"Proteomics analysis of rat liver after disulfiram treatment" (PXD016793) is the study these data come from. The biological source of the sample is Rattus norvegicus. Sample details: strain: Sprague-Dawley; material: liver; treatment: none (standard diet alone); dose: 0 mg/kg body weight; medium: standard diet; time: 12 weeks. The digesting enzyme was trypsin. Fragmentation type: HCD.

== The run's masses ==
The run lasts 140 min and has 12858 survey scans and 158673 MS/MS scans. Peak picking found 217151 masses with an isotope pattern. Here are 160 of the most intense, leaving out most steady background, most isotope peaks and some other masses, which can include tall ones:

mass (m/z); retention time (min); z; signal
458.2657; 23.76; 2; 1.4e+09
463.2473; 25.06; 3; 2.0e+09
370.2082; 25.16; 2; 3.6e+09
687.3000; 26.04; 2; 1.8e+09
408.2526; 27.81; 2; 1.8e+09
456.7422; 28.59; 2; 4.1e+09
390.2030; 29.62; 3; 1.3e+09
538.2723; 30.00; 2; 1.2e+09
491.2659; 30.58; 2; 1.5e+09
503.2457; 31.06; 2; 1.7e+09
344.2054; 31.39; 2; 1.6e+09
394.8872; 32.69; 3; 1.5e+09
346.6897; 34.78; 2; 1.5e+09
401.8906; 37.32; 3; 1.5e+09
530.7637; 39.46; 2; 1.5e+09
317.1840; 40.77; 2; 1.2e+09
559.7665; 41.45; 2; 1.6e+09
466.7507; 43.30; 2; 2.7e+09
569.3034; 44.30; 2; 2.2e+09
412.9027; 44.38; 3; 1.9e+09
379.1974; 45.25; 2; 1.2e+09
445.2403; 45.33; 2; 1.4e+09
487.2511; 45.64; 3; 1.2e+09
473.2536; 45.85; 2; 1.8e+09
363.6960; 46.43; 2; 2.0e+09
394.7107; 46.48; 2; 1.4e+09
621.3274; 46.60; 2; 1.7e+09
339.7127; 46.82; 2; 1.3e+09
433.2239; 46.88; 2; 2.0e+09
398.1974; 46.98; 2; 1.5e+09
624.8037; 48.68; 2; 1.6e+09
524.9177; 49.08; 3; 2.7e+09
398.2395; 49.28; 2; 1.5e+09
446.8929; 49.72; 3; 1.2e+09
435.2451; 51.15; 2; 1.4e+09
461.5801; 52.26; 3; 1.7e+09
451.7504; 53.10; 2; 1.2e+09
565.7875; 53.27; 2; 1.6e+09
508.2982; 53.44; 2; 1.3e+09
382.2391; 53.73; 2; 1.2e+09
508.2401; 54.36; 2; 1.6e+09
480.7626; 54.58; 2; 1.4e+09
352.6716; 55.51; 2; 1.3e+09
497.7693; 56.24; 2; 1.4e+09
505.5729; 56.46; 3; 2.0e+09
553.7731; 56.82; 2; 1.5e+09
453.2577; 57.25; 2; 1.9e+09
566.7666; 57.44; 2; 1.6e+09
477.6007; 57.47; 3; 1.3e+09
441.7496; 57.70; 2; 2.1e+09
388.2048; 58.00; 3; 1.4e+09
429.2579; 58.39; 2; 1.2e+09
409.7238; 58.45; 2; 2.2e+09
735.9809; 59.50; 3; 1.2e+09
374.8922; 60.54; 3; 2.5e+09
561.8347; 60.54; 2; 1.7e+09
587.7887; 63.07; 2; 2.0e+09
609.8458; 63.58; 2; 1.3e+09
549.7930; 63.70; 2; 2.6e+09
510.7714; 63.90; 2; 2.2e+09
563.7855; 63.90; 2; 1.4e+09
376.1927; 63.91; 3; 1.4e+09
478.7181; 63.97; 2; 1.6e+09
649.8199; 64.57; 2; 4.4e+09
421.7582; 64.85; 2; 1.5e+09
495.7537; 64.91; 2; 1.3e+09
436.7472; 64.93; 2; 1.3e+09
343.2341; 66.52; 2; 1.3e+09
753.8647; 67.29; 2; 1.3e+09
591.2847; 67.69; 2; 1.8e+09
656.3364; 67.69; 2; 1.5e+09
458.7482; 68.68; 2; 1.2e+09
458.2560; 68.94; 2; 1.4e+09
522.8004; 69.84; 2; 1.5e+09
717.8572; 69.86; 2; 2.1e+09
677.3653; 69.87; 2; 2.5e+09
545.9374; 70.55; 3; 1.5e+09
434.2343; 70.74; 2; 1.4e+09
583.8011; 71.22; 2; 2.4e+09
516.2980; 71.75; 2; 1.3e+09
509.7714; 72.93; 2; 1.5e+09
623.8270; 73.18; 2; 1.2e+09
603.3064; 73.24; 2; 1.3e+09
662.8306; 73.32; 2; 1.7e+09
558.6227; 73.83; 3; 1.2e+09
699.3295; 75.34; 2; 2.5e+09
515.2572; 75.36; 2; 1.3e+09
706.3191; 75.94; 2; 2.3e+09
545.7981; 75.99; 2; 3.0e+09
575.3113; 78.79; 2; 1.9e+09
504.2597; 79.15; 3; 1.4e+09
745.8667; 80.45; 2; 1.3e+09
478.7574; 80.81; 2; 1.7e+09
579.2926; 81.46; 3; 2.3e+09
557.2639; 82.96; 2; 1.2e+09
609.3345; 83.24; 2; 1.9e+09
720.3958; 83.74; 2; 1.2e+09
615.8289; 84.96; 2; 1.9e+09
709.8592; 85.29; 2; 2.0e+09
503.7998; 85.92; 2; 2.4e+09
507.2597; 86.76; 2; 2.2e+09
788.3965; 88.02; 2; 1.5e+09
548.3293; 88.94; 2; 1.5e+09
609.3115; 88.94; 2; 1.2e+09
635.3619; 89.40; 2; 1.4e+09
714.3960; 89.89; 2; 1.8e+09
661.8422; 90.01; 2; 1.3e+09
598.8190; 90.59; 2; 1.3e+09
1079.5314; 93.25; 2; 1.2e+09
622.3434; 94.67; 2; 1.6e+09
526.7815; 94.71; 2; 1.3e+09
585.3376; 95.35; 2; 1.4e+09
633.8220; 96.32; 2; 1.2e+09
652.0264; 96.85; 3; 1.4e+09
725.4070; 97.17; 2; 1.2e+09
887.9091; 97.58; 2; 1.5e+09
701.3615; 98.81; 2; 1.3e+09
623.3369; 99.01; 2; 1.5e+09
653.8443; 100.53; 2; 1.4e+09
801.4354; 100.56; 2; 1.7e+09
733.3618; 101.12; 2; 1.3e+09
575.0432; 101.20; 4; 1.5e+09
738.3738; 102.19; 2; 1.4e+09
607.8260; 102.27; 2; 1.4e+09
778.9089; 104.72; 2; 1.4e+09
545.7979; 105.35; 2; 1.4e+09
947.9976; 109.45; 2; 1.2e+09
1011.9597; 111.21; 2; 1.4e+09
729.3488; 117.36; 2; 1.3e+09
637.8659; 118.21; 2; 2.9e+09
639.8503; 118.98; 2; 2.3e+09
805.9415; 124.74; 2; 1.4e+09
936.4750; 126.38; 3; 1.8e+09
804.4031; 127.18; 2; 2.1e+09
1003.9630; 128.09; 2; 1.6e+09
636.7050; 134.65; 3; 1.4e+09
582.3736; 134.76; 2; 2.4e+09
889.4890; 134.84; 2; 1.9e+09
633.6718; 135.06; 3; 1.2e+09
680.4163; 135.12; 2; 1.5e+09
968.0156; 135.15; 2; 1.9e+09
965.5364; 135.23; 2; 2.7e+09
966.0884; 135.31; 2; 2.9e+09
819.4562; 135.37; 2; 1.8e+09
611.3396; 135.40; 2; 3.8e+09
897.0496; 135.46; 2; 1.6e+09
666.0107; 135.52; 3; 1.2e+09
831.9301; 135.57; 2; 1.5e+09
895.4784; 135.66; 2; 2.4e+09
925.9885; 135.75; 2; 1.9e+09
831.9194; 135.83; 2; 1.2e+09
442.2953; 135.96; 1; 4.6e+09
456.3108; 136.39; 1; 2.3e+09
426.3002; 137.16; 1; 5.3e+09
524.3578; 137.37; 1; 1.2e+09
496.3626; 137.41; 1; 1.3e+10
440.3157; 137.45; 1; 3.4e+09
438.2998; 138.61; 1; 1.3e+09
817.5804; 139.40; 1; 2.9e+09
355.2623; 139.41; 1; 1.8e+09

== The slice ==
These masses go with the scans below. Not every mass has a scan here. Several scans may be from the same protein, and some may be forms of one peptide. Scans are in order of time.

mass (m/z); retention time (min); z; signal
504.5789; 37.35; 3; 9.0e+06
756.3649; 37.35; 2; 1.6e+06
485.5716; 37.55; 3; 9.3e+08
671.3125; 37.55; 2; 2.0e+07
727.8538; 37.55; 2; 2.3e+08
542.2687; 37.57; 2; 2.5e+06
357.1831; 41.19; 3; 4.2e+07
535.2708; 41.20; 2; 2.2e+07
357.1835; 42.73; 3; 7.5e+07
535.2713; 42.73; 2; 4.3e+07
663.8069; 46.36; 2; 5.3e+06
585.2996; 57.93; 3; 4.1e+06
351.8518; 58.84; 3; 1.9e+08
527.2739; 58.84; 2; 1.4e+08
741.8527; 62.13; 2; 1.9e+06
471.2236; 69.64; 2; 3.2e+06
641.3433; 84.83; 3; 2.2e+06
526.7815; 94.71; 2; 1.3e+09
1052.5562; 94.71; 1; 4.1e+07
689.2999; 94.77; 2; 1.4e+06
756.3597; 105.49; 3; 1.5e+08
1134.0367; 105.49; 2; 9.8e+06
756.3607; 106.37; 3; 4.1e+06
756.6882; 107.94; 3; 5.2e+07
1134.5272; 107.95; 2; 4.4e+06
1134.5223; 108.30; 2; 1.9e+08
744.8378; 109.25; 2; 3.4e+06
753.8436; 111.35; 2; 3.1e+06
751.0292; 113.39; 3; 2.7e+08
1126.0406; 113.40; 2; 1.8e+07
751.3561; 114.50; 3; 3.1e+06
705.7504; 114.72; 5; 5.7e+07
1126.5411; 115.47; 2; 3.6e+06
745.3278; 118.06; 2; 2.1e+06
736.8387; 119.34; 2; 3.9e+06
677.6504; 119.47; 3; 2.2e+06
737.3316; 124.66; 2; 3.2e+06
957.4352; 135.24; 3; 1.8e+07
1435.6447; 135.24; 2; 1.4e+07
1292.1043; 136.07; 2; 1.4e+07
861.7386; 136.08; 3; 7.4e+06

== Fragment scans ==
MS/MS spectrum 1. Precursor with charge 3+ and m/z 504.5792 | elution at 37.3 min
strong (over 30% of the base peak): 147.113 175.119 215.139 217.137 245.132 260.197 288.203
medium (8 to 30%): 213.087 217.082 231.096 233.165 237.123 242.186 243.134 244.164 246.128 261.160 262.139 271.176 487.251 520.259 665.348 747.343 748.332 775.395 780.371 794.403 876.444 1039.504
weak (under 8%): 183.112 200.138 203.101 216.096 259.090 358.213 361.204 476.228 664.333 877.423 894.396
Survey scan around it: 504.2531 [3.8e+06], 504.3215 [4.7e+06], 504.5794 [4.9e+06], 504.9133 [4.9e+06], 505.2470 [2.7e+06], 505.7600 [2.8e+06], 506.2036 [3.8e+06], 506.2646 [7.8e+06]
What each peak is:
- 147.113: y1
- 215.139: a2
- 243.134: b2
- 262.139: y2
- 361.204: y3
- 476.228: y4
- 520.259: y8(2+)
- 775.395: y6
- 876.444: y7
- 1039.504: y8
Potential peptides:
* LEETYTNK(cam)DVDK [more likely than not]

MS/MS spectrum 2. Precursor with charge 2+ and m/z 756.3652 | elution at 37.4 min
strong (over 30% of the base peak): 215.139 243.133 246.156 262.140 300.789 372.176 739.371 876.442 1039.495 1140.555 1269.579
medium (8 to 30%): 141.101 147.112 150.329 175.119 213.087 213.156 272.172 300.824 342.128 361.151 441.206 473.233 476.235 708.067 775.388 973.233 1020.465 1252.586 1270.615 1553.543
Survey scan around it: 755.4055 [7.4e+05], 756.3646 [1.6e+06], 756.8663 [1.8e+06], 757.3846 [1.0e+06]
What each peak is:
- 147.112: y1
- 215.139: a2
- 243.133: b2
- 262.140: y2
- 372.176: b3
- 473.233: b4
- 476.235: y4
- 775.388: y6
- 876.442: y7
- 1039.495: y8
- 1140.555: y9
- 1252.586: y10-NH3
- 1269.579: y10
Potential peptides:
* LEETYTNK(cam)DVDK [more likely than not]

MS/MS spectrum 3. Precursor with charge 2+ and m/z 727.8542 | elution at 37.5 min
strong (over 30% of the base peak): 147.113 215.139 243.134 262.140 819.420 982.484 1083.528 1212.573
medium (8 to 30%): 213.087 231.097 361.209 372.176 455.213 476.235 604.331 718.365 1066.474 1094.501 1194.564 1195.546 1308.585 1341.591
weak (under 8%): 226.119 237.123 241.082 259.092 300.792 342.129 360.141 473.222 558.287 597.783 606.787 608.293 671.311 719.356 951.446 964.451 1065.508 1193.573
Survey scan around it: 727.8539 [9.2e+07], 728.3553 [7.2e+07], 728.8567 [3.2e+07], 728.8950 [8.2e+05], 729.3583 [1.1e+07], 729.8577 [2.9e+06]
What each peak is:
- 147.113: y1
- 213.087: internal ET-H2O
- 215.139: a2
- 231.097: internal ET
- 241.082: internal EE-H2O
- 243.134: b2
- 259.092: internal EE
- 262.140: y2
- 342.129: internal EET-H2O
- 360.141: internal EET
- 361.209: y3
- 372.176: b3
- 455.213: b4-H2O
- 473.222: b4
- 476.235: y4
- 597.783: y10-H2O(2+)
- 604.331: y5
- 606.787: y10(2+)
- 671.311: y11(2+)
- 718.365: y6
- 819.420: y7
- 982.484: y8
- 1065.508: y9-H2O
- 1083.528: y9
- 1094.501: b9
- 1193.573: b10
- 1194.564: y10-H2O
- 1195.546: y10-NH3
- 1212.573: y10
- 1308.585: b11
Potential peptides:
* LEETYTNKDVDK [almost certain]

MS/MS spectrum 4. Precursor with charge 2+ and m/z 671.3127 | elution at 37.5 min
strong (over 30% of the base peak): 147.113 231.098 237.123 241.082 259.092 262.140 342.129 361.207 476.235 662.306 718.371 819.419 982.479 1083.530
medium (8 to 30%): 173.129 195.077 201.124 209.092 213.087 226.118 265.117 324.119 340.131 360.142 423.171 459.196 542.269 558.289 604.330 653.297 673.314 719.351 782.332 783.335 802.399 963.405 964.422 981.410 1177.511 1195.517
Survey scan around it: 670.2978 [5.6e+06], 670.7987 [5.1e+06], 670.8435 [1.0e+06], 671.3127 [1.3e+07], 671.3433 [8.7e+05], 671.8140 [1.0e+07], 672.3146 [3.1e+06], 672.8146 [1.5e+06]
Relative to scan 3, this peptide measures about 113.08 Da lighter. The two peak together, so the shorter may have broken off the longer in the ion source. Recurring here: scan 3's y2, y3, y4, y5, y6, y7, y8 and y9. Shifted by that mass: that scan's b3 to 259.092 (b2 here), b4 to 360.142 (b3 here), b9 to 981.410 (b8 here), b11 to 1195.517 (b10 here).
What each peak is:
- 147.113: y1
- 231.098: a2
- 237.123: internal TY-CO
- 241.082: b2-H2O
- 259.092: b2
- 262.140: y2
- 265.117: internal TY
- 342.129: b3-H2O
- 360.142: b3
- 361.207: y3
- 476.235: y4
- 542.269: y9(2+)
- 604.330: y5
- 662.306: prec-H2O(2+)
- 718.371: y6
- 802.399: y7-NH3
- 819.419: y7
- 963.405: b8-H2O
- 981.410: b8
- 982.479: y8
- 1083.530: y9
- 1195.517: b10
Potential peptides:
* EETYTNKDVDK [almost certain]

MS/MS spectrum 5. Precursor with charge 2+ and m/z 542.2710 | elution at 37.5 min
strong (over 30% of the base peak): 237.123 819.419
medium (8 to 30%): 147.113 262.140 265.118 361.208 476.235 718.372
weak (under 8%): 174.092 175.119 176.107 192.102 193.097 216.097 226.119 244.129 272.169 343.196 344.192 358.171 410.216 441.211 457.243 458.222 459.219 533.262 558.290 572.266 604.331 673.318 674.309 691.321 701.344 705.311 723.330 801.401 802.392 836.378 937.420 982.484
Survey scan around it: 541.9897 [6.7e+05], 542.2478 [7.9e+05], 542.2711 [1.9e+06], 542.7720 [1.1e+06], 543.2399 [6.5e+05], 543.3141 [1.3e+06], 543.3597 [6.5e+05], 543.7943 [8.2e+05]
Relative to scan 4, this peptide measures about 258.08 Da lighter. The two peak together, so the shorter may have broken off the longer in the ion source. The peaks in common include scan 4's y1, y2, y3, y4, y5, y6, y7 and y8. Moved by the same mass: scan 4's b8 to 723.330 (b6 here), b10 to 937.420 (b8 here).
What each peak is:
- 147.113: y1
- 216.097: internal TN
- 237.123: a2
- 244.129: y2-H2O
- 262.140: y2
- 265.118: b2
- 343.196: y3-H2O
- 344.192: internal TNK
- 358.171: internal NKD
- 361.208: y3
- 410.216: y7(2+)
- 457.243: internal NKDV
- 458.222: y4-H2O
- 459.219: internal TNKD
- 476.235: y4
- 533.262: prec-H2O(2+)
- 604.331: y5
- 701.344: y6-NH3
- 718.372: y6
- 723.330: b6
- 802.392: y7-NH3
- 819.419: y7
- 937.420: b8
- 982.484: y8
Potential peptides:
* TYTNKDVDK [almost certain]

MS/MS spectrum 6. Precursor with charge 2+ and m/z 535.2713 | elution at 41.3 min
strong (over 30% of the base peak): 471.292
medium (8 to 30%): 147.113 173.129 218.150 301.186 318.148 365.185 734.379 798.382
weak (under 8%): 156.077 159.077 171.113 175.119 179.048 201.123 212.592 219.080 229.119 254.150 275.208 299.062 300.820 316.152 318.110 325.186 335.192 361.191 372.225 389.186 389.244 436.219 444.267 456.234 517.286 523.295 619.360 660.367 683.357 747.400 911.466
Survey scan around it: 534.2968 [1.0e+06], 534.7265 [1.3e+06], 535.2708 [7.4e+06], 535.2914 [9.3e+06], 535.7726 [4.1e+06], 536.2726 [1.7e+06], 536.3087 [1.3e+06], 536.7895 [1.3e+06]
What each peak is:
- 147.113: y1
- 159.077: b2
- 254.150: b3-H2O
- 275.208: y2
- 372.225: y3-NH3
- 456.234: y7(2+)
- 619.360: y5-CH4SO
- 683.357: y5
- 734.379: y6-CH4SO
- 798.382: y6
- 911.466: y7
Potential peptides:
* ASLDM(ox)FNKK [almost certain]

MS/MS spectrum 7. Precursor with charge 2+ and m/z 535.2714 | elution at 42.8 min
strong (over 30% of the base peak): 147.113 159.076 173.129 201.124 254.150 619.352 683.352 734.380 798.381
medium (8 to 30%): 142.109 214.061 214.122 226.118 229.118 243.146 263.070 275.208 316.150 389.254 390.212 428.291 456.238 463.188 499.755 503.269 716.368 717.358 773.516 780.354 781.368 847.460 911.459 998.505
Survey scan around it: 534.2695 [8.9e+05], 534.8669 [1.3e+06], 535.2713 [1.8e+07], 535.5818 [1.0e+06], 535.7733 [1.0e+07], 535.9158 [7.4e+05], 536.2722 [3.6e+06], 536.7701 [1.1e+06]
The same precursor as scan 6. The peaks in common include scan 6's b2, y1, y2, y5, y6, y7 and y7(2+).
What each peak is:
- 147.113: y1
- 159.076: b2
- 173.129: internal SL-CO
- 201.124: internal SL
- 229.118: internal LD
- 243.146: internal NK
- 254.150: b3-H2O
- 263.070: internal DM(ox)
- 275.208: y2
- 316.150: internal SLD
- 389.254: y3
- 390.212: internal FNK
- 456.238: y7(2+)
- 463.188: internal SLDM(ox)
- 499.755: y8(2+)
- 503.269: prec-CH4SO(2+)
- 619.352: y5-CH4SO
- 683.352: y5
- 734.380: y6-CH4SO
- 781.368: y6-NH3
- 798.381: y6
- 911.459: y7
- 998.505: y8
Potential peptides:
* ASLDM(ox)FNKK [almost certain]

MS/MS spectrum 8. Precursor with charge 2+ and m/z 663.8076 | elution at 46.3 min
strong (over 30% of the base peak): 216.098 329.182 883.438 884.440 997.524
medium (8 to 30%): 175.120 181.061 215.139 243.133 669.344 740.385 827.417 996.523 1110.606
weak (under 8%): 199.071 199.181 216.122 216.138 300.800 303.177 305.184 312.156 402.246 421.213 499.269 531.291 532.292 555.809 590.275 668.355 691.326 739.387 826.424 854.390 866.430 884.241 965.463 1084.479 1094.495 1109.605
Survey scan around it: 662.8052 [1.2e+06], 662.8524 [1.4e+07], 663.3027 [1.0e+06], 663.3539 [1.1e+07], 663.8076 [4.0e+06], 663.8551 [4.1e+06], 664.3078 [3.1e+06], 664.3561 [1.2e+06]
Against scan 3, the neutral mass is about 128.09 Da lighter. The peaks in common include that scan's b2 and b9. Moved by the same mass: scan 3's y6 to 590.275 (y5 here), y7 to 691.326 (y6 here), y8 to 854.390 (y7 here), y10 to 1084.479 (y9 here).
What each peak is:
- 215.139: a2
- 243.133: b2
- 590.275: y5
- 691.326: y6
- 854.390: y7
- 1084.479: y9
- 1094.495: b9
Potential peptides:
* LEETYTNKDVD [highly likely]

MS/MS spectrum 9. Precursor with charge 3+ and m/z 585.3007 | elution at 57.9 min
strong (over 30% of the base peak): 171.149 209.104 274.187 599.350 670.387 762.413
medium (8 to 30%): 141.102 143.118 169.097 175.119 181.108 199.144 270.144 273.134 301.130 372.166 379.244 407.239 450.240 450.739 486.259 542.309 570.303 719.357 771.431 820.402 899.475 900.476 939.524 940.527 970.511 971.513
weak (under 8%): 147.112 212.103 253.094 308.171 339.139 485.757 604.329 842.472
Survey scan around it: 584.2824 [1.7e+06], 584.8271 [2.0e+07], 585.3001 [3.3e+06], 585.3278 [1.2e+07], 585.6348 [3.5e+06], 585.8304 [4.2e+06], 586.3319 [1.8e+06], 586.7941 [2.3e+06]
What each peak is:
- 141.102: b3-H2O(2+)
- 143.118: a2
- 147.112: y1
- 181.108: y3(2+)
- 604.329: y5
- 670.387: b6
- 719.357: y6
- 771.431: b7
- 820.402: y7
Potential peptides:
* GLKLEETYTN(deam)KDVDK [highly likely]

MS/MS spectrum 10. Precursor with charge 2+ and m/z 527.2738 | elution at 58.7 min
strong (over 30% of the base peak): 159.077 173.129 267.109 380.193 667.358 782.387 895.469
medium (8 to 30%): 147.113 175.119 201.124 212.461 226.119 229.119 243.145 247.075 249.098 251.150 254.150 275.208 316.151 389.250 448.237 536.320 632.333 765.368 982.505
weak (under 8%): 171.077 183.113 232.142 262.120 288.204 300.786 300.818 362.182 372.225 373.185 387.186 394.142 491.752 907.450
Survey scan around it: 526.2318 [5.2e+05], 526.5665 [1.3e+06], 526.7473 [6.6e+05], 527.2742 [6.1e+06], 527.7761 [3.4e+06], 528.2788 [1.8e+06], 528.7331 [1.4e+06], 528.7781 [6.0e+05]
Compared with scan 6, the neutral mass is about 15.99 Da lighter. Recurring here: that scan's b2, y1 and y2. Moved by the same mass, divided by the ion's charge: scan 6's y5 to 667.358, y6 to 782.387, y7 to 895.469, y7(2+) to 448.237.
What each peak is:
- 147.113: y1
- 159.077: b2
- 173.129: internal SL-CO
- 183.113: internal SL-H2O
- 201.124: internal SL
- 229.119: internal LD
- 243.145: internal NK
- 247.075: internal DM
- 254.150: b3-H2O
- 262.120: internal FN
- 275.208: y2
- 316.151: internal SLD
- 372.225: y3-NH3
- 387.186: b4
- 389.250: y3
- 394.142: internal DMF
- 448.237: y7(2+)
- 491.752: y8(2+)
- 536.320: y4
- 667.358: y5
- 765.368: y6-NH3
- 782.387: y6
- 895.469: y7
- 982.505: y8
Potential peptides:
* ASLDMFNKK [almost certain]

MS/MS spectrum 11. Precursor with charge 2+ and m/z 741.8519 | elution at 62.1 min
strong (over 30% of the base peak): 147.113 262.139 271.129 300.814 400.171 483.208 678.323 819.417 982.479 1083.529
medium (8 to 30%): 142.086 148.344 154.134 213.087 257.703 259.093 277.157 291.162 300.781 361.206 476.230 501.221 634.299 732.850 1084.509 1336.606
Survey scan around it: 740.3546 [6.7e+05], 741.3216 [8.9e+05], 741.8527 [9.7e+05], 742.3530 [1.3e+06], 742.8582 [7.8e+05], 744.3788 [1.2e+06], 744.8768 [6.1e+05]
Relative to scan 3, the neutral mass is about 28.00 Da heavier. The peaks in common include that scan's y1, y2, y3, y4, y7, y8 and y9. Shifted by that mass: scan 3's b2 to 271.129, b3 to 400.171, b4 to 501.221, b11 to 1336.606.
What each peak is:
- 142.086: b1
- 147.113: y1
- 259.093: internal EE
- 262.139: y2
- 271.129: b2
- 361.206: y3
- 400.171: b3
- 476.230: y4
- 483.208: b4-H2O
- 501.221: b4
- 732.850: prec-H2O(2+)
- 819.417: y7
- 982.479: y8
- 1083.529: y9
- 1336.606: b11
Potential peptides:
* (fo)-LEETYTNKDVDK [highly likely]

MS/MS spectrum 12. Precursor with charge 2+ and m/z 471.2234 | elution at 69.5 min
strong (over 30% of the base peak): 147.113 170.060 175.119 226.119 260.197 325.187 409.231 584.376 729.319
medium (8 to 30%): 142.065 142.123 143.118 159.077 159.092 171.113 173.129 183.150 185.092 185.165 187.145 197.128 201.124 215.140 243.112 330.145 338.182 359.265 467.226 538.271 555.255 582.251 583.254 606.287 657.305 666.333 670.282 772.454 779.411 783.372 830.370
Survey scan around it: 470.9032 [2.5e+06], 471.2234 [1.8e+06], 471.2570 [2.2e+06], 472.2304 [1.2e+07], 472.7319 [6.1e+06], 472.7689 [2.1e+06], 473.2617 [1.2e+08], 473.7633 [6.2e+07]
Against scan 6, this peptide measures about 128.10 Da lighter. Shared peaks include that scan's b2 and y1. Shifted by that mass: that scan's y5 to 555.255 (y4 here), y6 to 670.282 (y5 here), y7 to 783.372 (y6 here).
What each peak is:
- 147.113: y1
- 159.077: b2
- 555.255: y4
- 606.287: y5-CH4SO
- 670.282: y5
- 783.372: y6
Potential peptides:
* ASLDM(ox)FNK [highly likely]

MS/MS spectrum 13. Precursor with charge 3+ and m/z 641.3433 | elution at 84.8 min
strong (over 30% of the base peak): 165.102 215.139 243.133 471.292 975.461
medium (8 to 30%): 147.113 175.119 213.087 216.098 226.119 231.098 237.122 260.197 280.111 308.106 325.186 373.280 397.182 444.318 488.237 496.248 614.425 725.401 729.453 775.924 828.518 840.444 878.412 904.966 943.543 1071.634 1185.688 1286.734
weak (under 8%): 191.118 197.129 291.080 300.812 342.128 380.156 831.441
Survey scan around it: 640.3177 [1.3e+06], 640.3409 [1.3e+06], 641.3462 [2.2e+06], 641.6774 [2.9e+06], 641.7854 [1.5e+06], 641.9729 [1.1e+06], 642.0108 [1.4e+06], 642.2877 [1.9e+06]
Against scan 3, this peptide measures about 467.31 Da heavier. The peaks in common include that scan's b2 and y1. Shifted by that mass: scan 3's y2 to 729.453 (y6 here), y3 to 828.518 (y7 here), y4 to 943.543 (y8 here), y5 to 1071.634 (y9 here), y6 to 1185.688 (y10 here).
What each peak is:
- 147.113: y1
- 213.087: internal ET-H2O
- 215.139: a2
- 216.098: internal TN
- 231.098: internal ET
- 243.133: b2
- 260.197: y2
- 373.280: y3
- 444.318: y4
- 614.425: y5
- 725.401: y12(2+)
- 729.453: y6
- 775.924: y13(2+)
- 828.518: y7
- 831.441: y14-H2O(2+)
- 840.444: y14(2+)
- 904.966: y15(2+)
- 943.543: y8
- 1071.634: y9
- 1185.688: y10
- 1286.734: y11
Potential peptides:
* LEETYTNKDVDK(ac)ALLK [highly likely]

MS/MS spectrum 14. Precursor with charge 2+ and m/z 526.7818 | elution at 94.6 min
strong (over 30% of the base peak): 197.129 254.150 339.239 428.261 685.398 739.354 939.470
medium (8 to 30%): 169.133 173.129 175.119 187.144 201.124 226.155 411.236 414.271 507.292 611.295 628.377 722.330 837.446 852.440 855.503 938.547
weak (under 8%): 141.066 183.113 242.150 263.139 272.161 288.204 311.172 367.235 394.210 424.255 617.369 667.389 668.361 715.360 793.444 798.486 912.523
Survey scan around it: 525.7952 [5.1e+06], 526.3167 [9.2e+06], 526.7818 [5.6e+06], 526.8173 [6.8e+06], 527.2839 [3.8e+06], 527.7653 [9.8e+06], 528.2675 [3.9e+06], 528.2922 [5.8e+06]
What each peak is:
- 173.129: a2
- 175.119: y1
- 183.113: b2-H2O
- 201.124: b2
- 288.204: y2
- 424.255: b4-H2O
- 611.295: y4
- 722.330: y5-NH3
- 739.354: y5
- 852.440: y6
- 939.470: y7
Potential peptides:
* LSIQC(cam)YLR [almost certain]

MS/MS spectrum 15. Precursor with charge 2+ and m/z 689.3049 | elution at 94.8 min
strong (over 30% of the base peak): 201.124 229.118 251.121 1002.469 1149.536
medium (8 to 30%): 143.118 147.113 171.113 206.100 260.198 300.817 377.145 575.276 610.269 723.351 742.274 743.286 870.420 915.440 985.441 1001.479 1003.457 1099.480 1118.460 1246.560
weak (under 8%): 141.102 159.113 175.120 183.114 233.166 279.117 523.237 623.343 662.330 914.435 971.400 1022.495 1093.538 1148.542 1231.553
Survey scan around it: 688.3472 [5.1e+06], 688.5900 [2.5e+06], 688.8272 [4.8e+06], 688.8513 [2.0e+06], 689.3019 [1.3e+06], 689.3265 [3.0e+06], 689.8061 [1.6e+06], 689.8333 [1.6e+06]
What each peak is:
- 147.113: y1
- 251.121: a2
- 279.117: b2
- 377.145: internal FND
- 523.237: y5
- 610.269: y6
- 723.351: y7
- 870.420: y8
- 985.441: y9
- 1246.560: y11
Potential peptides:
* MFNDFLSSSSDK [almost certain]

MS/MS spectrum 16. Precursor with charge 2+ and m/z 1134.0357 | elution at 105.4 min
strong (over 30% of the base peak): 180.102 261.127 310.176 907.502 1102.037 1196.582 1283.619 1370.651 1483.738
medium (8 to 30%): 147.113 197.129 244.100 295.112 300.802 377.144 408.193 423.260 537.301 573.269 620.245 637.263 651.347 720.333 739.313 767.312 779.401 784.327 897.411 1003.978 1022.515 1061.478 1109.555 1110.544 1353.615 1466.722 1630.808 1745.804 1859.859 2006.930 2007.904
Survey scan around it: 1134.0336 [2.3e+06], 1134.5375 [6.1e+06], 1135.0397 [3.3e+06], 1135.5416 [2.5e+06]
What each peak is:
- 147.113: y1
- 197.129: b2-CH4SO
- 261.127: b2
- 295.112: internal M(ox)F
- 310.176: y2
- 377.144: internal FND
- 408.193: b3
- 423.260: y3
- 537.301: y4
- 573.269: b5-CH4SO
- 620.245: b5-NH3
- 637.263: b5
- 651.347: y5
- 720.333: b6-CH4SO
- 767.312: b6-NH3
- 779.401: y6
- 784.327: b6
- 897.411: b7
- 907.502: y7
- 1003.978: y17(2+)
- 1022.515: y8
- 1102.037: prec-CH4SO(2+)
- 1109.555: y9
- 1196.582: y10
- 1283.619: y11
- 1353.615: y12-NH3
- 1370.651: y12
- 1466.722: y13-NH3
- 1483.738: y13
- 1630.808: y14
- 1745.804: y15
- 1859.859: y16
- 2006.930: y17
Potential peptides:
* LM(ox)FNDFLSSSSDKQNNLYK [almost certain]

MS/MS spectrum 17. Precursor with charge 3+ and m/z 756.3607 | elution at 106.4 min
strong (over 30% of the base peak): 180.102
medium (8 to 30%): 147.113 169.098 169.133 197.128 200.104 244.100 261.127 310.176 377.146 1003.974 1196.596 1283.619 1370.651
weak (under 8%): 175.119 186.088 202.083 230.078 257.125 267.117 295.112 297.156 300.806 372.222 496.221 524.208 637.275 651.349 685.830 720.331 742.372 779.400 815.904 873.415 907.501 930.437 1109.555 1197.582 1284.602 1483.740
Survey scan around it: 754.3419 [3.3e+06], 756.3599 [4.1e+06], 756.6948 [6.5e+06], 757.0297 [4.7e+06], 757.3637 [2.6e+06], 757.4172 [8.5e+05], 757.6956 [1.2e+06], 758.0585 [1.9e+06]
The same neutral mass as scan 16, in a different charge state. Recurring here: that scan's y6, y7, y9, y10, y11, y12, y13 and y17(2+).
What each peak is:
- 147.113: y1
- 197.128: b2-CH4SO
- 202.083: internal ND-CO
- 230.078: internal ND
- 261.127: b2
- 267.117: internal M(ox)F-CO
- 295.112: internal M(ox)F
- 310.176: y2
- 377.146: internal FND
- 651.349: y5
- 685.830: y12(2+)
- 720.331: b6-CH4SO
- 742.372: y13(2+)
- 779.400: y6
- 815.904: y14(2+)
- 873.415: y15(2+)
- 907.501: y7
- 930.437: y16(2+)
- 1003.974: y17(2+)
- 1109.555: y9
- 1196.596: y10
- 1283.619: y11
- 1370.651: y12
- 1483.740: y13
Potential peptides:
* LM(ox)FNDFLSSSSDKQNNLYK [almost certain]

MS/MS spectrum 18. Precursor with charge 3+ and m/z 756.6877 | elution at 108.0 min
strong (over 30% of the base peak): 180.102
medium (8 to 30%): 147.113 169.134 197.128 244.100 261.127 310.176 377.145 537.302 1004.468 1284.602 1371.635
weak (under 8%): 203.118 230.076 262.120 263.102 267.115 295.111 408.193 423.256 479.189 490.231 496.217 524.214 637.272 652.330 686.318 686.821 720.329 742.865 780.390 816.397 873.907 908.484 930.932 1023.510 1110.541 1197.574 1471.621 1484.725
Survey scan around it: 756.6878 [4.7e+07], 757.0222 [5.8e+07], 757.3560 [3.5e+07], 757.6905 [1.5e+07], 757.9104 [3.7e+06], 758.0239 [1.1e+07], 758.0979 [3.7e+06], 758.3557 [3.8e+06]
Compared with scan 17, this peptide measures about 0.98 Da heavier. Shared peaks include that scan's b2, y1 and y2. Moved by the same mass: scan 17's y5 to 652.330, y6 to 780.390, y7 to 908.484, y9 to 1110.541, y10 to 1197.574.
What each peak is:
- 147.113: y1
- 197.128: b2-CH4SO
- 230.076: internal ND
- 261.127: b2
- 262.120: internal FN
- 263.102: internal DF
- 267.115: internal M(ox)F-CO
- 295.111: internal M(ox)F
- 310.176: y2
- 377.145: internal FND
- 408.193: b3
- 423.256: y3
- 490.231: internal NDFL
- 524.214: internal FNDF
- 537.302: y4
- 637.272: b5
- 652.330: y5
- 686.318: y12(2+)
- 686.821: y12(2+) 13C
- 720.329: b6-CH4SO
- 742.865: y13(2+)
- 780.390: y6
- 816.397: y14(2+)
- 873.907: y15(2+)
- 908.484: y7
- 930.932: y16(2+)
- 1004.468: y17(2+)
- 1023.510: y8
- 1110.541: y9
- 1197.574: y10
- 1284.602: y11
- 1371.635: y12
- 1484.725: y13
Potential peptides:
* LM(ox)FNDFLSSSSDKQN(deam)NLYK [highly likely]

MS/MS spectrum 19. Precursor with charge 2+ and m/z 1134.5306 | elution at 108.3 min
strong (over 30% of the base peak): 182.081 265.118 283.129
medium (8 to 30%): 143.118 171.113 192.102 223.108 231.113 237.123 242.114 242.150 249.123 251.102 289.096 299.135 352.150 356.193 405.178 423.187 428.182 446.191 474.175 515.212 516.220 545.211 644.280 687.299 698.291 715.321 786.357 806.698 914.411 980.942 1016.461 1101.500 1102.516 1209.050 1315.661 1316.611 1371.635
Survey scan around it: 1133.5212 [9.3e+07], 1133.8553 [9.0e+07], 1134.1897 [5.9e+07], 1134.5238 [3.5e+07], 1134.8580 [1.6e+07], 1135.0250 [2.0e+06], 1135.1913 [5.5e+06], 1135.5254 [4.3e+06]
What each peak is: nothing assigned
Potential peptides: no peptide assigned

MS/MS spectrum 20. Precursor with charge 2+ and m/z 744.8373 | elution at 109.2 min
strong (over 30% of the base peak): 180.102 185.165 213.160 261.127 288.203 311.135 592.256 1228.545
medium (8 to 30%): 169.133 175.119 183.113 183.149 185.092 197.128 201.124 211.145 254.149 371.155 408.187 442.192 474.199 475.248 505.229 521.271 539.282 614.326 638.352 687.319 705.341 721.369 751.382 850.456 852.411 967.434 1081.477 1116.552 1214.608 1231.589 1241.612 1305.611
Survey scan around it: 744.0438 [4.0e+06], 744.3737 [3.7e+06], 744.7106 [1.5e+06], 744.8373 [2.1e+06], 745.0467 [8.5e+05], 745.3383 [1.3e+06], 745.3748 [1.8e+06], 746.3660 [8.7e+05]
What each peak is:
- 197.128: b2-CH4SO
- 261.127: b2
- 505.229: y5
- 592.256: y6
- 705.341: y7
- 852.411: y8
- 967.434: y9
- 1081.477: y10
- 1228.545: y11
Potential peptides:
* LM(ox)FNDFLSSSSD(-h2o)K [about even]
* LM(ox)FNDFLSS(-h2o)SSDK [less likely]
* LM(ox)FNDFLSSS(-h2o)SDK [less likely]
* LM(ox)FNDFLSSSS(-h2o)DK [less likely]
These differ only in where the modification sits.

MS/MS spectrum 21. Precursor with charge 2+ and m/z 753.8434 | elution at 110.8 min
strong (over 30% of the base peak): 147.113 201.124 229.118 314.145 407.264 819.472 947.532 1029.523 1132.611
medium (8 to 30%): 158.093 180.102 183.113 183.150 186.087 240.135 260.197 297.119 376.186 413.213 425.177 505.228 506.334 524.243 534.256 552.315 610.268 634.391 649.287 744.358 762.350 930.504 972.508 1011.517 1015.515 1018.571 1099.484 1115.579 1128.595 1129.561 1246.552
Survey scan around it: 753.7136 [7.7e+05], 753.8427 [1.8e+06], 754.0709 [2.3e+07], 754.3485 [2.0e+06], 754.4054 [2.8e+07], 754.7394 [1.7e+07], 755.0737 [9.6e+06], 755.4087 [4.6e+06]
Compared with scan 16, this peptide measures about 760.38 Da lighter. Recurring here: that scan's y1. Moved by the same mass: that scan's y12 to 610.268 (y6 here), y16 to 1099.484 (y10 here), y17 to 1246.552 (y11 here).
What each peak is:
- 147.113: y1
- 297.119: y6-NH3(2+)
- 505.228: y5-H2O
- 610.268: y6
- 1099.484: y10
- 1246.552: y11
Potential peptides:
* LM(ox)FNDFLSSSSDK [highly likely]
Looks chimeric with: IDFEKEPLGVNAQGQQVFLK, charge 3, m/z 754.07; its peaks: b2 229.118, y2 260.197, b3 376.186, y3 407.264, y4 506.334, y5 634.391, y7 819.472, y8 947.532, b8 972.508, y9 1018.571, b9 1029.523, b10 1128.595, y10 1132.611

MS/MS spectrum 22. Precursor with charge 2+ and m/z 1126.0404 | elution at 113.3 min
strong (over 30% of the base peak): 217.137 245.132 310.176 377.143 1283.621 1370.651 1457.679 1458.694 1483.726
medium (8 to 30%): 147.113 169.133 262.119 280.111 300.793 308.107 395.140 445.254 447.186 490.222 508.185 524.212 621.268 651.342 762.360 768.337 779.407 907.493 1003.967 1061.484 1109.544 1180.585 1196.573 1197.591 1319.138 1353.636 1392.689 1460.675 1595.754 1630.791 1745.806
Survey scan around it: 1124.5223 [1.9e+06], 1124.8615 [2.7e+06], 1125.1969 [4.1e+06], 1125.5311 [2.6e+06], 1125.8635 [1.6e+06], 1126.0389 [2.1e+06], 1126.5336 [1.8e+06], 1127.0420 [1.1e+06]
Compared with scan 16, this peptide measures about 15.99 Da lighter. Recurring here: that scan's y9, y10, y11, y12, y13, y14, y15 and y17(2+). Moved by the same mass: scan 16's b2 to 245.132, b5 to 621.268, b6 to 768.337.
What each peak is:
- 147.113: y1
- 217.137: a2
- 245.132: b2
- 262.119: internal FN
- 310.176: y2
- 377.143: internal FND
- 508.185: internal MFND
- 524.212: internal FNDF
- 621.268: b5
- 651.342: y5
- 762.360: y6-NH3
- 768.337: b6
- 779.407: y6
- 907.493: y7
- 1003.967: y17(2+)
- 1109.544: y9
- 1196.573: y10
- 1283.621: y11
- 1353.636: y12-NH3
- 1370.651: y12
- 1483.726: y13
- 1630.791: y14
- 1745.806: y15
Potential peptides:
* LMFNDFLSSSSDKQNNLYK [almost certain]

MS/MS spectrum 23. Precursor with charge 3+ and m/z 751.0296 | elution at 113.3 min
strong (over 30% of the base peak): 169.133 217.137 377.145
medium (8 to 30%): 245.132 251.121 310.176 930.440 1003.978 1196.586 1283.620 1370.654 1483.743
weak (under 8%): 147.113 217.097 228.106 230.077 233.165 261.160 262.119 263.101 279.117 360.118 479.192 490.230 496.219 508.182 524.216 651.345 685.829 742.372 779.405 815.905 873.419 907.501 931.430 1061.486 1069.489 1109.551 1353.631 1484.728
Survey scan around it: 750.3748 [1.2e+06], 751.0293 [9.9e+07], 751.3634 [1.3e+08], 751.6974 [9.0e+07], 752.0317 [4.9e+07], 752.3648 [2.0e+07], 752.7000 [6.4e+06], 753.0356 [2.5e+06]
Same neutral mass as scan 22, in a different charge state and at about the same time. The peaks in common include that scan's y6, y7, y9, y10, y11, y12, y13 and y17(2+).
What each peak is:
- 147.113: y1
- 217.137: a2
- 230.077: internal ND
- 233.165: internal FL-CO
- 245.132: b2
- 251.121: internal MF-CO
- 261.160: internal FL
- 262.119: internal FN
- 263.101: internal DF
- 279.117: internal MF
- 310.176: y2
- 377.145: internal FND
- 490.230: internal NDFL
- 508.182: internal MFND
- 524.216: internal FNDF
- 651.345: y5
- 685.829: y12(2+)
- 742.372: y13(2+)
- 779.405: y6
- 815.905: y14(2+)
- 873.419: y15(2+)
- 907.501: y7
- 930.440: y16(2+)
- 1003.978: y17(2+)
- 1069.489: y18(2+)
- 1109.551: y9
- 1196.586: y10
- 1283.620: y11
- 1353.631: y12-NH3
- 1370.654: y12
- 1483.743: y13
Potential peptides:
* LMFNDFLSSSSDKQNNLYK [almost certain]

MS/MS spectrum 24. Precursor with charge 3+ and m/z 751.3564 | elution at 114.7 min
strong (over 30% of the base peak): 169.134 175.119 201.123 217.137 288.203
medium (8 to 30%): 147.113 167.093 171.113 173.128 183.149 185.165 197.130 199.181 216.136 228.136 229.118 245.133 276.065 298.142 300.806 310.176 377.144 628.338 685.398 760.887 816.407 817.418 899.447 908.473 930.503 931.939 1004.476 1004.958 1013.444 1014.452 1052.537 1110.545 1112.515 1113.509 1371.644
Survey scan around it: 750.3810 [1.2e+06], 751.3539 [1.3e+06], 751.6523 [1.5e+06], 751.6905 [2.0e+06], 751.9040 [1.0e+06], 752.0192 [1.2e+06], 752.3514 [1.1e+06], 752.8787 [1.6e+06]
What each peak is:
- 147.113: y1
- 217.137: a2
- 245.133: b2
- 310.176: y2
- 377.144: internal FND
- 816.407: y14(2+)
- 1004.476: y17(2+)
- 1110.545: y9
- 1371.644: y12
Potential peptides:
* LMFNDFLSSSSDKQN(deam)NLYK [about even]
* LMFNDFLSSSSDKQNN(deam)LYK [less likely]
* LMFNDFLSSSSDKQ(deam)NNLYK [less likely]
These differ only in where the modification sits.

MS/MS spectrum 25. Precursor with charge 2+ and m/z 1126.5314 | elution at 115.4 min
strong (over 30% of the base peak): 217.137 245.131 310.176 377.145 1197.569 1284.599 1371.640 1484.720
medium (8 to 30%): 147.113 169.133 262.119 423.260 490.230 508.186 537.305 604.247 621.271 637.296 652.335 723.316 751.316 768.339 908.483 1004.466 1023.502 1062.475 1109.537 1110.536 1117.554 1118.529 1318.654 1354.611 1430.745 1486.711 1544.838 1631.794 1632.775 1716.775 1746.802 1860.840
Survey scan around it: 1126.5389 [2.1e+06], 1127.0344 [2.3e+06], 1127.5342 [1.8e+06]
Relative to scan 23, the neutral mass is about 0.98 Da heavier. Shared peaks include scan 23's b2, y1 and y2. Moved by the same mass: that scan's y5 to 652.335, y7 to 908.483, y9 to 1110.536, y10 to 1197.569, y11 to 1284.599.
What each peak is:
- 147.113: y1
- 217.137: a2
- 245.131: b2
- 262.119: internal FN
- 310.176: y2
- 377.145: internal FND
- 423.260: y3
- 490.230: internal NDFL
- 508.186: internal MFND
- 537.305: y4
- 604.247: b5-NH3
- 621.271: b5
- 652.335: y5
- 751.316: b6-NH3
- 768.339: b6
- 908.483: y7
- 1004.466: y17(2+)
- 1023.502: y8
- 1110.536: y9
- 1197.569: y10
- 1284.599: y11
- 1354.611: y12-NH3
- 1371.640: y12
- 1484.720: y13
- 1631.794: y14
- 1746.802: y15
- 1860.840: y16
Potential peptides:
* LMFNDFLSSSSDKQN(deam)NLYK [highly likely]

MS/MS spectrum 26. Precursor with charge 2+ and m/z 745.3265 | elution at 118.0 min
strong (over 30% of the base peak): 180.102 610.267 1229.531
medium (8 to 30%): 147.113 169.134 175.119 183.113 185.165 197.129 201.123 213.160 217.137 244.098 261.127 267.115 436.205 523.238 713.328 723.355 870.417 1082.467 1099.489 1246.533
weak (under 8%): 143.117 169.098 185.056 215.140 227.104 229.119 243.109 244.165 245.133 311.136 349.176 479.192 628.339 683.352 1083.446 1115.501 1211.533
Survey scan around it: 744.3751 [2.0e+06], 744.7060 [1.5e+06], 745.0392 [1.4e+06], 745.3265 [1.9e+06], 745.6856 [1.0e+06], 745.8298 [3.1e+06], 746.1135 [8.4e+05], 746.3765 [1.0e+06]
Against scan 21, this peptide measures about 17.03 Da lighter. The peaks in common include that scan's y1 and y6. Moved by the same mass: scan 21's y10 to 1082.467, y11 to 1229.531.
What each peak is:
- 147.113: y1
- 197.129: b2-CH4SO
- 261.127: b2
- 349.176: y3
- 436.205: y4
- 523.238: y5
- 610.267: y6
- 713.328: prec-CH4SO(2+)
- 723.355: y7
- 870.417: y8
- 1082.467: y10
- 1211.533: y11-H2O
- 1229.531: y11
Potential peptides:
* LM(ox)FN(-nh3)DFLSSSSDK [more likely than not]

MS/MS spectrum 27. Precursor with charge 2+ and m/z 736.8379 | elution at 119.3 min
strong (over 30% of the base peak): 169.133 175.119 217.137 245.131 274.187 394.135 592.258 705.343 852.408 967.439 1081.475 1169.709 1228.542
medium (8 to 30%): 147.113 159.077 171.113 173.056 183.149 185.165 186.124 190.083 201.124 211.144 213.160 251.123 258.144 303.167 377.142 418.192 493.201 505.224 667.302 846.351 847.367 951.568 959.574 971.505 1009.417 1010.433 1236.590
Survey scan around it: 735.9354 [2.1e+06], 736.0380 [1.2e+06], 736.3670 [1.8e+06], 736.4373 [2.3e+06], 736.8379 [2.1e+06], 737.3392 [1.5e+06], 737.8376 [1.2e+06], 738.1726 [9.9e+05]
Against scan 22, the neutral mass is about 778.40 Da lighter. The peaks in common include that scan's b2 and y1. Moved by the same mass: scan 22's y11 to 505.224 (y5 here), y12 to 592.258 (y6 here).
What each peak is:
- 147.113: y1
- 201.124: internal LS
- 217.137: a2
- 245.131: b2
- 377.142: internal FND
- 418.192: y4
- 505.224: y5
- 592.258: y6
- 705.343: y7
- 852.408: y8
- 967.439: y9
- 1081.475: y10
- 1228.542: y11
Potential peptides:
* LMFNDFLSSSSD(-h2o)K [about even]
* LMFNDFLSSSS(-h2o)DK [less likely]
* LMFNDFLSSS(-h2o)SDK [less likely]
These differ only in where the modification sits.

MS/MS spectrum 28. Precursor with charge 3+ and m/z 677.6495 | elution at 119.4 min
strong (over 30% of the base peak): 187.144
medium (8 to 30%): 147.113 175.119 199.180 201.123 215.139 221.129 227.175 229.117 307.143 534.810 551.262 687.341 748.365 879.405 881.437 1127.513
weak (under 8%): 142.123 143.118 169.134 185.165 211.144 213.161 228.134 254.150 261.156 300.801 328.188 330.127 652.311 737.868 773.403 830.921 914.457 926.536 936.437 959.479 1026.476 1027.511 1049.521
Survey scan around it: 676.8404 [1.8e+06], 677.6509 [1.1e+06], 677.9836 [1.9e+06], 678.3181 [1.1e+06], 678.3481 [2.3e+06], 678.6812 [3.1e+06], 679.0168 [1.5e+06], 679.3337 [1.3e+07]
What each peak is:
- 147.113: y1
- 187.144: a2
- 215.139: b2
- 307.143: y2
- 330.127: internal DDV
- 551.262: y4
- 652.311: y5
- 936.437: y7
- 1049.521: y8
Potential peptides:
* TLDDVQYM(ox)IFHTPFC(cam)K [highly likely]

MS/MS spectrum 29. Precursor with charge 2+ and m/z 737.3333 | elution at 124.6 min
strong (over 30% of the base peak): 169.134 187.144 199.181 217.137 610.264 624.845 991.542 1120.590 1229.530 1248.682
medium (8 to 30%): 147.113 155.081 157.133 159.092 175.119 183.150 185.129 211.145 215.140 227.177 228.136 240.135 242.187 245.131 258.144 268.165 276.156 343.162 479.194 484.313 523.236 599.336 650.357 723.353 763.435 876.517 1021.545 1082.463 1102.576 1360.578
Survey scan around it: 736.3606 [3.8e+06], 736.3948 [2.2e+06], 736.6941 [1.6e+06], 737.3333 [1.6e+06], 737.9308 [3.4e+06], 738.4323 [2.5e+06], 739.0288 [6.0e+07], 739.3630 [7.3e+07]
Against scan 15, this peptide measures about 96.06 Da heavier. Shared peaks include that scan's y1, y5, y6 and y7.
What each peak is:
- 147.113: y1
- 217.137: a2
- 245.131: b2
- 523.236: y5
- 610.264: y6
- 723.353: y7
- 1082.463: y10
- 1229.530: y11
- 1360.578: y12
Potential peptides:
* LMFN(-nh3)DFLSSSSDK [more likely than not]

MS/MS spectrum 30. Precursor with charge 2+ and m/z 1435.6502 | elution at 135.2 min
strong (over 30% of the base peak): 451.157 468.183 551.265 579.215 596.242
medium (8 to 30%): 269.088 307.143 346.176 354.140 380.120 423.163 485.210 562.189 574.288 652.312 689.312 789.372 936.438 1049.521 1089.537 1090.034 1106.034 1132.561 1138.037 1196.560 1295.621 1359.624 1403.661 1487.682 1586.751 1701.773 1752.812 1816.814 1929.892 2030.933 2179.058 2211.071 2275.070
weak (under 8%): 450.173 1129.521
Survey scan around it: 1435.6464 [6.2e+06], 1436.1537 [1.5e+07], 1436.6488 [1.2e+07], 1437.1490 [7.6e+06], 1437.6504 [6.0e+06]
Compared with scan 28, this peptide measures about 839.36 Da heavier. The peaks in common include scan 28's y2, y4, y5, y7 and y8.
What each peak is:
- 307.143: y2
- 346.176: internal PFT
- 354.140: b4
- 450.173: b5-H2O
- 451.157: b5-NH3
- 468.183: b5
- 551.265: y4
- 574.288: internal PFTLD
- 579.215: b6-NH3
- 596.242: b6
- 652.312: y5
- 689.312: internal PFTLDD
- 789.372: y6
- 936.438: y7
- 1049.521: y8
- 1106.034: y18-CH4SO(2+)
- 1129.521: y18-NH3(2+)
- 1132.561: y9-CH4SO
- 1138.037: y18(2+)
- 1196.560: y9
- 1295.621: y10-CH4SO
- 1359.624: y10
- 1487.682: y11
- 1586.751: y12
- 1701.773: y13
- 1752.812: y14-CH4SO
- 1816.814: y14
- 1929.892: y15
- 2030.933: y16
- 2211.071: y18-CH4SO
- 2275.070: y18
Potential peptides:
* (pyro)-QAGNNQPFTLDDVQYM(ox)IFHTPFC(cam)K [almost certain]

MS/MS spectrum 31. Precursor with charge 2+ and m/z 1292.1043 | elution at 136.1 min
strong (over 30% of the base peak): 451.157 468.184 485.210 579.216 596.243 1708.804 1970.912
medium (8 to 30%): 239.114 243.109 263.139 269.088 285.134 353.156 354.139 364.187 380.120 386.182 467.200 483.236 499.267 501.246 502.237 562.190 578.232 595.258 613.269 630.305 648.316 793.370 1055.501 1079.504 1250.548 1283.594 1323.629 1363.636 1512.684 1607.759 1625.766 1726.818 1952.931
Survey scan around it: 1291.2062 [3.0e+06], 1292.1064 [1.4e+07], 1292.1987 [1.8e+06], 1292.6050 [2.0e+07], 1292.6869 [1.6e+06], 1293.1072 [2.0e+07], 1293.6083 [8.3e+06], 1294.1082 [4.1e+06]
What each peak is:
- 239.114: b3-H2O
- 243.109: internal NQ
- 263.139: y2
- 285.134: internal FH
- 353.156: b4-H2O
- 354.139: b4-NH3
- 364.187: y3
- 386.182: internal FHT
- 467.200: b5-H2O
- 468.184: b5-NH3
- 483.236: y4-H2O
- 485.210: b5
- 499.267: internal IFHT
- 501.246: y4
- 595.258: b6-H2O
- 596.243: b6-NH3
- 613.269: b6
- 630.305: y5-H2O
- 648.316: y5
- 1055.501: y8
- 1283.594: prec-NH3(2+)
- 1512.684: y12
- 1607.759: y13-H2O
- 1625.766: y13
- 1708.804: y14-H2O
- 1726.818: y14
- 1952.931: y16-H2O
Potential peptides:
* QAGNNQPFTLDDVQYMIFHTPF [highly likely]

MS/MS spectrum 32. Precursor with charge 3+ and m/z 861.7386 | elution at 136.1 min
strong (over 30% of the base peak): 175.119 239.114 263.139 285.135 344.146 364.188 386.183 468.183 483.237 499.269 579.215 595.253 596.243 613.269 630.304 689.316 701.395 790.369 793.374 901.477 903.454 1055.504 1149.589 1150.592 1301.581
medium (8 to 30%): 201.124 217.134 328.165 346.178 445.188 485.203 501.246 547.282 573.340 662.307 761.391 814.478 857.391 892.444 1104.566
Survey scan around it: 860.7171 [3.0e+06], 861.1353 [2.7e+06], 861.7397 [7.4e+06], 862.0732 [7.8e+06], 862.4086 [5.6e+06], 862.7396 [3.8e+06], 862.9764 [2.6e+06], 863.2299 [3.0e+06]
Same neutral mass as scan 31, in a different charge state and at about the same time. Shared peaks include that scan's b6, y2, y3, y4 and y8.
What each peak is:
- 239.114: b3-H2O
- 263.139: y2
- 285.135: internal FH
- 344.146: internal LDD
- 346.178: y3-H2O
- 364.188: y3
- 386.183: internal FHT
- 468.183: b5-NH3
- 483.237: y4-H2O
- 499.269: internal IFHT
- 501.246: y4
- 595.253: b6-H2O
- 596.243: b6-NH3
- 613.269: b6
- 630.304: y5-H2O
- 689.316: internal PFTLDD
- 857.391: b8
- 892.444: y7
- 1055.504: y8
- 1301.581: b12
Potential peptides:
* QAGNNQPFTLDDVQYMIFHTPF [highly likely]

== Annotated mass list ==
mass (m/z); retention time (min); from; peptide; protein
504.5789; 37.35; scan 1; LEETYTNK(cam)DVDK (uncertain); Hmgcs2, if the peptide is right
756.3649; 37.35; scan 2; LEETYTNK(cam)DVDK (uncertain); Hmgcs2, if the peptide is right
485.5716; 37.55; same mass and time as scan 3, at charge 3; LEETYTNKDVDK; Hmgcs2
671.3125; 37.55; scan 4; EETYTNKDVDK; Hmgcs2
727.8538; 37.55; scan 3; LEETYTNKDVDK; Hmgcs2
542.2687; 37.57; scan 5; TYTNKDVDK; Hmgcs2
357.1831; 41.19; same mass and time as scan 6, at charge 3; ASLDM(ox)FNKK; Hmgcs2
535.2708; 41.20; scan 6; ASLDM(ox)FNKK; Hmgcs2
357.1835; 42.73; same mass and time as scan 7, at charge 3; ASLDM(ox)FNKK; Hmgcs2
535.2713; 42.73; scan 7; ASLDM(ox)FNKK; Hmgcs2
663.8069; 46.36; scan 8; LEETYTNKDVD; Hmgcs2
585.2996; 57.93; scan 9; GLKLEETYTN(deam)KDVDK; Hmgcs2
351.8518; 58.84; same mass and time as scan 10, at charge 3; ASLDMFNKK; Hmgcs2
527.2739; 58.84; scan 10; ASLDMFNKK; Hmgcs2
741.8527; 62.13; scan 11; (fo)-LEETYTNKDVDK; Hmgcs2
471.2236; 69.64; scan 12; ASLDM(ox)FNK; Hmgcs2
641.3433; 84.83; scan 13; LEETYTNKDVDK(ac)ALLK; Hmgcs2
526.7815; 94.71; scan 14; LSIQC(cam)YLR; Hmgcs2
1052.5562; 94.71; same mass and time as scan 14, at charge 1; LSIQC(cam)YLR; Hmgcs2
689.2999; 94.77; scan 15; MFNDFLSSSSDK; Hmgcs2
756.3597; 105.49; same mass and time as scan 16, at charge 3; LM(ox)FNDFLSSSSDKQNNLYK; Hmgcs2
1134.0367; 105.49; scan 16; LM(ox)FNDFLSSSSDKQNNLYK; Hmgcs2
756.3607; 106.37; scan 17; LM(ox)FNDFLSSSSDKQNNLYK; Hmgcs2
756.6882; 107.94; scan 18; LM(ox)FNDFLSSSSDKQN(deam)NLYK; Hmgcs2
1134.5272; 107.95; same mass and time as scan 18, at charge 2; LM(ox)FNDFLSSSSDKQN(deam)NLYK; Hmgcs2
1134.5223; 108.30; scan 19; not assigned; -
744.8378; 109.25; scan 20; LM(ox)FNDFLSSSSD(-h2o)K (site uncertain); Hmgcs2
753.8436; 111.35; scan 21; LM(ox)FNDFLSSSSDK; Hmgcs2
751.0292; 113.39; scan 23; LMFNDFLSSSSDKQNNLYK; Hmgcs2
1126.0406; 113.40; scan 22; LMFNDFLSSSSDKQNNLYK; Hmgcs2
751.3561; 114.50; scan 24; LMFNDFLSSSSDKQN(deam)NLYK (site uncertain); Hmgcs2
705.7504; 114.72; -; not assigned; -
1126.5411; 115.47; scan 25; LMFNDFLSSSSDKQN(deam)NLYK; Hmgcs2
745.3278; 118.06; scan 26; LM(ox)FN(-nh3)DFLSSSSDK (uncertain); Hmgcs2, if the peptide is right
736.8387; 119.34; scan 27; LMFNDFLSSSSD(-h2o)K (site uncertain); Hmgcs2
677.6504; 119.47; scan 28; TLDDVQYM(ox)IFHTPFC(cam)K; Hmgcs2
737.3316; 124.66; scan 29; LMFN(-nh3)DFLSSSSDK (uncertain); Hmgcs2, if the peptide is right
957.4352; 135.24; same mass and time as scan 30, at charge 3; (pyro)-QAGNNQPFTLDDVQYM(ox)IFHTPFC(cam)K; Hmgcs2
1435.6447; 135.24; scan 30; (pyro)-QAGNNQPFTLDDVQYM(ox)IFHTPFC(cam)K; Hmgcs2
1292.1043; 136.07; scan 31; QAGNNQPFTLDDVQYMIFHTPF; Hmgcs2
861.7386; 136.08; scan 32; QAGNNQPFTLDDVQYMIFHTPF; Hmgcs2

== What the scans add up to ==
- Scans 3, 4, 5, 6, 7, 8, 9, 10, 11, 12, 13, 14, 15, 16, 17, 18, 20, 21, 22, 23, 24, 25, 27, 28, 30, 31 and 32: 15 peptides of Hydroxymethylglutaryl-CoA synthase, mitochondrial (Hmgcs2, P22791). These scans cover residues 257-264, 283-306, 315-333 and 340-367 of its 508 residues. Scans 1, 2, 26 and 29 may belong here too.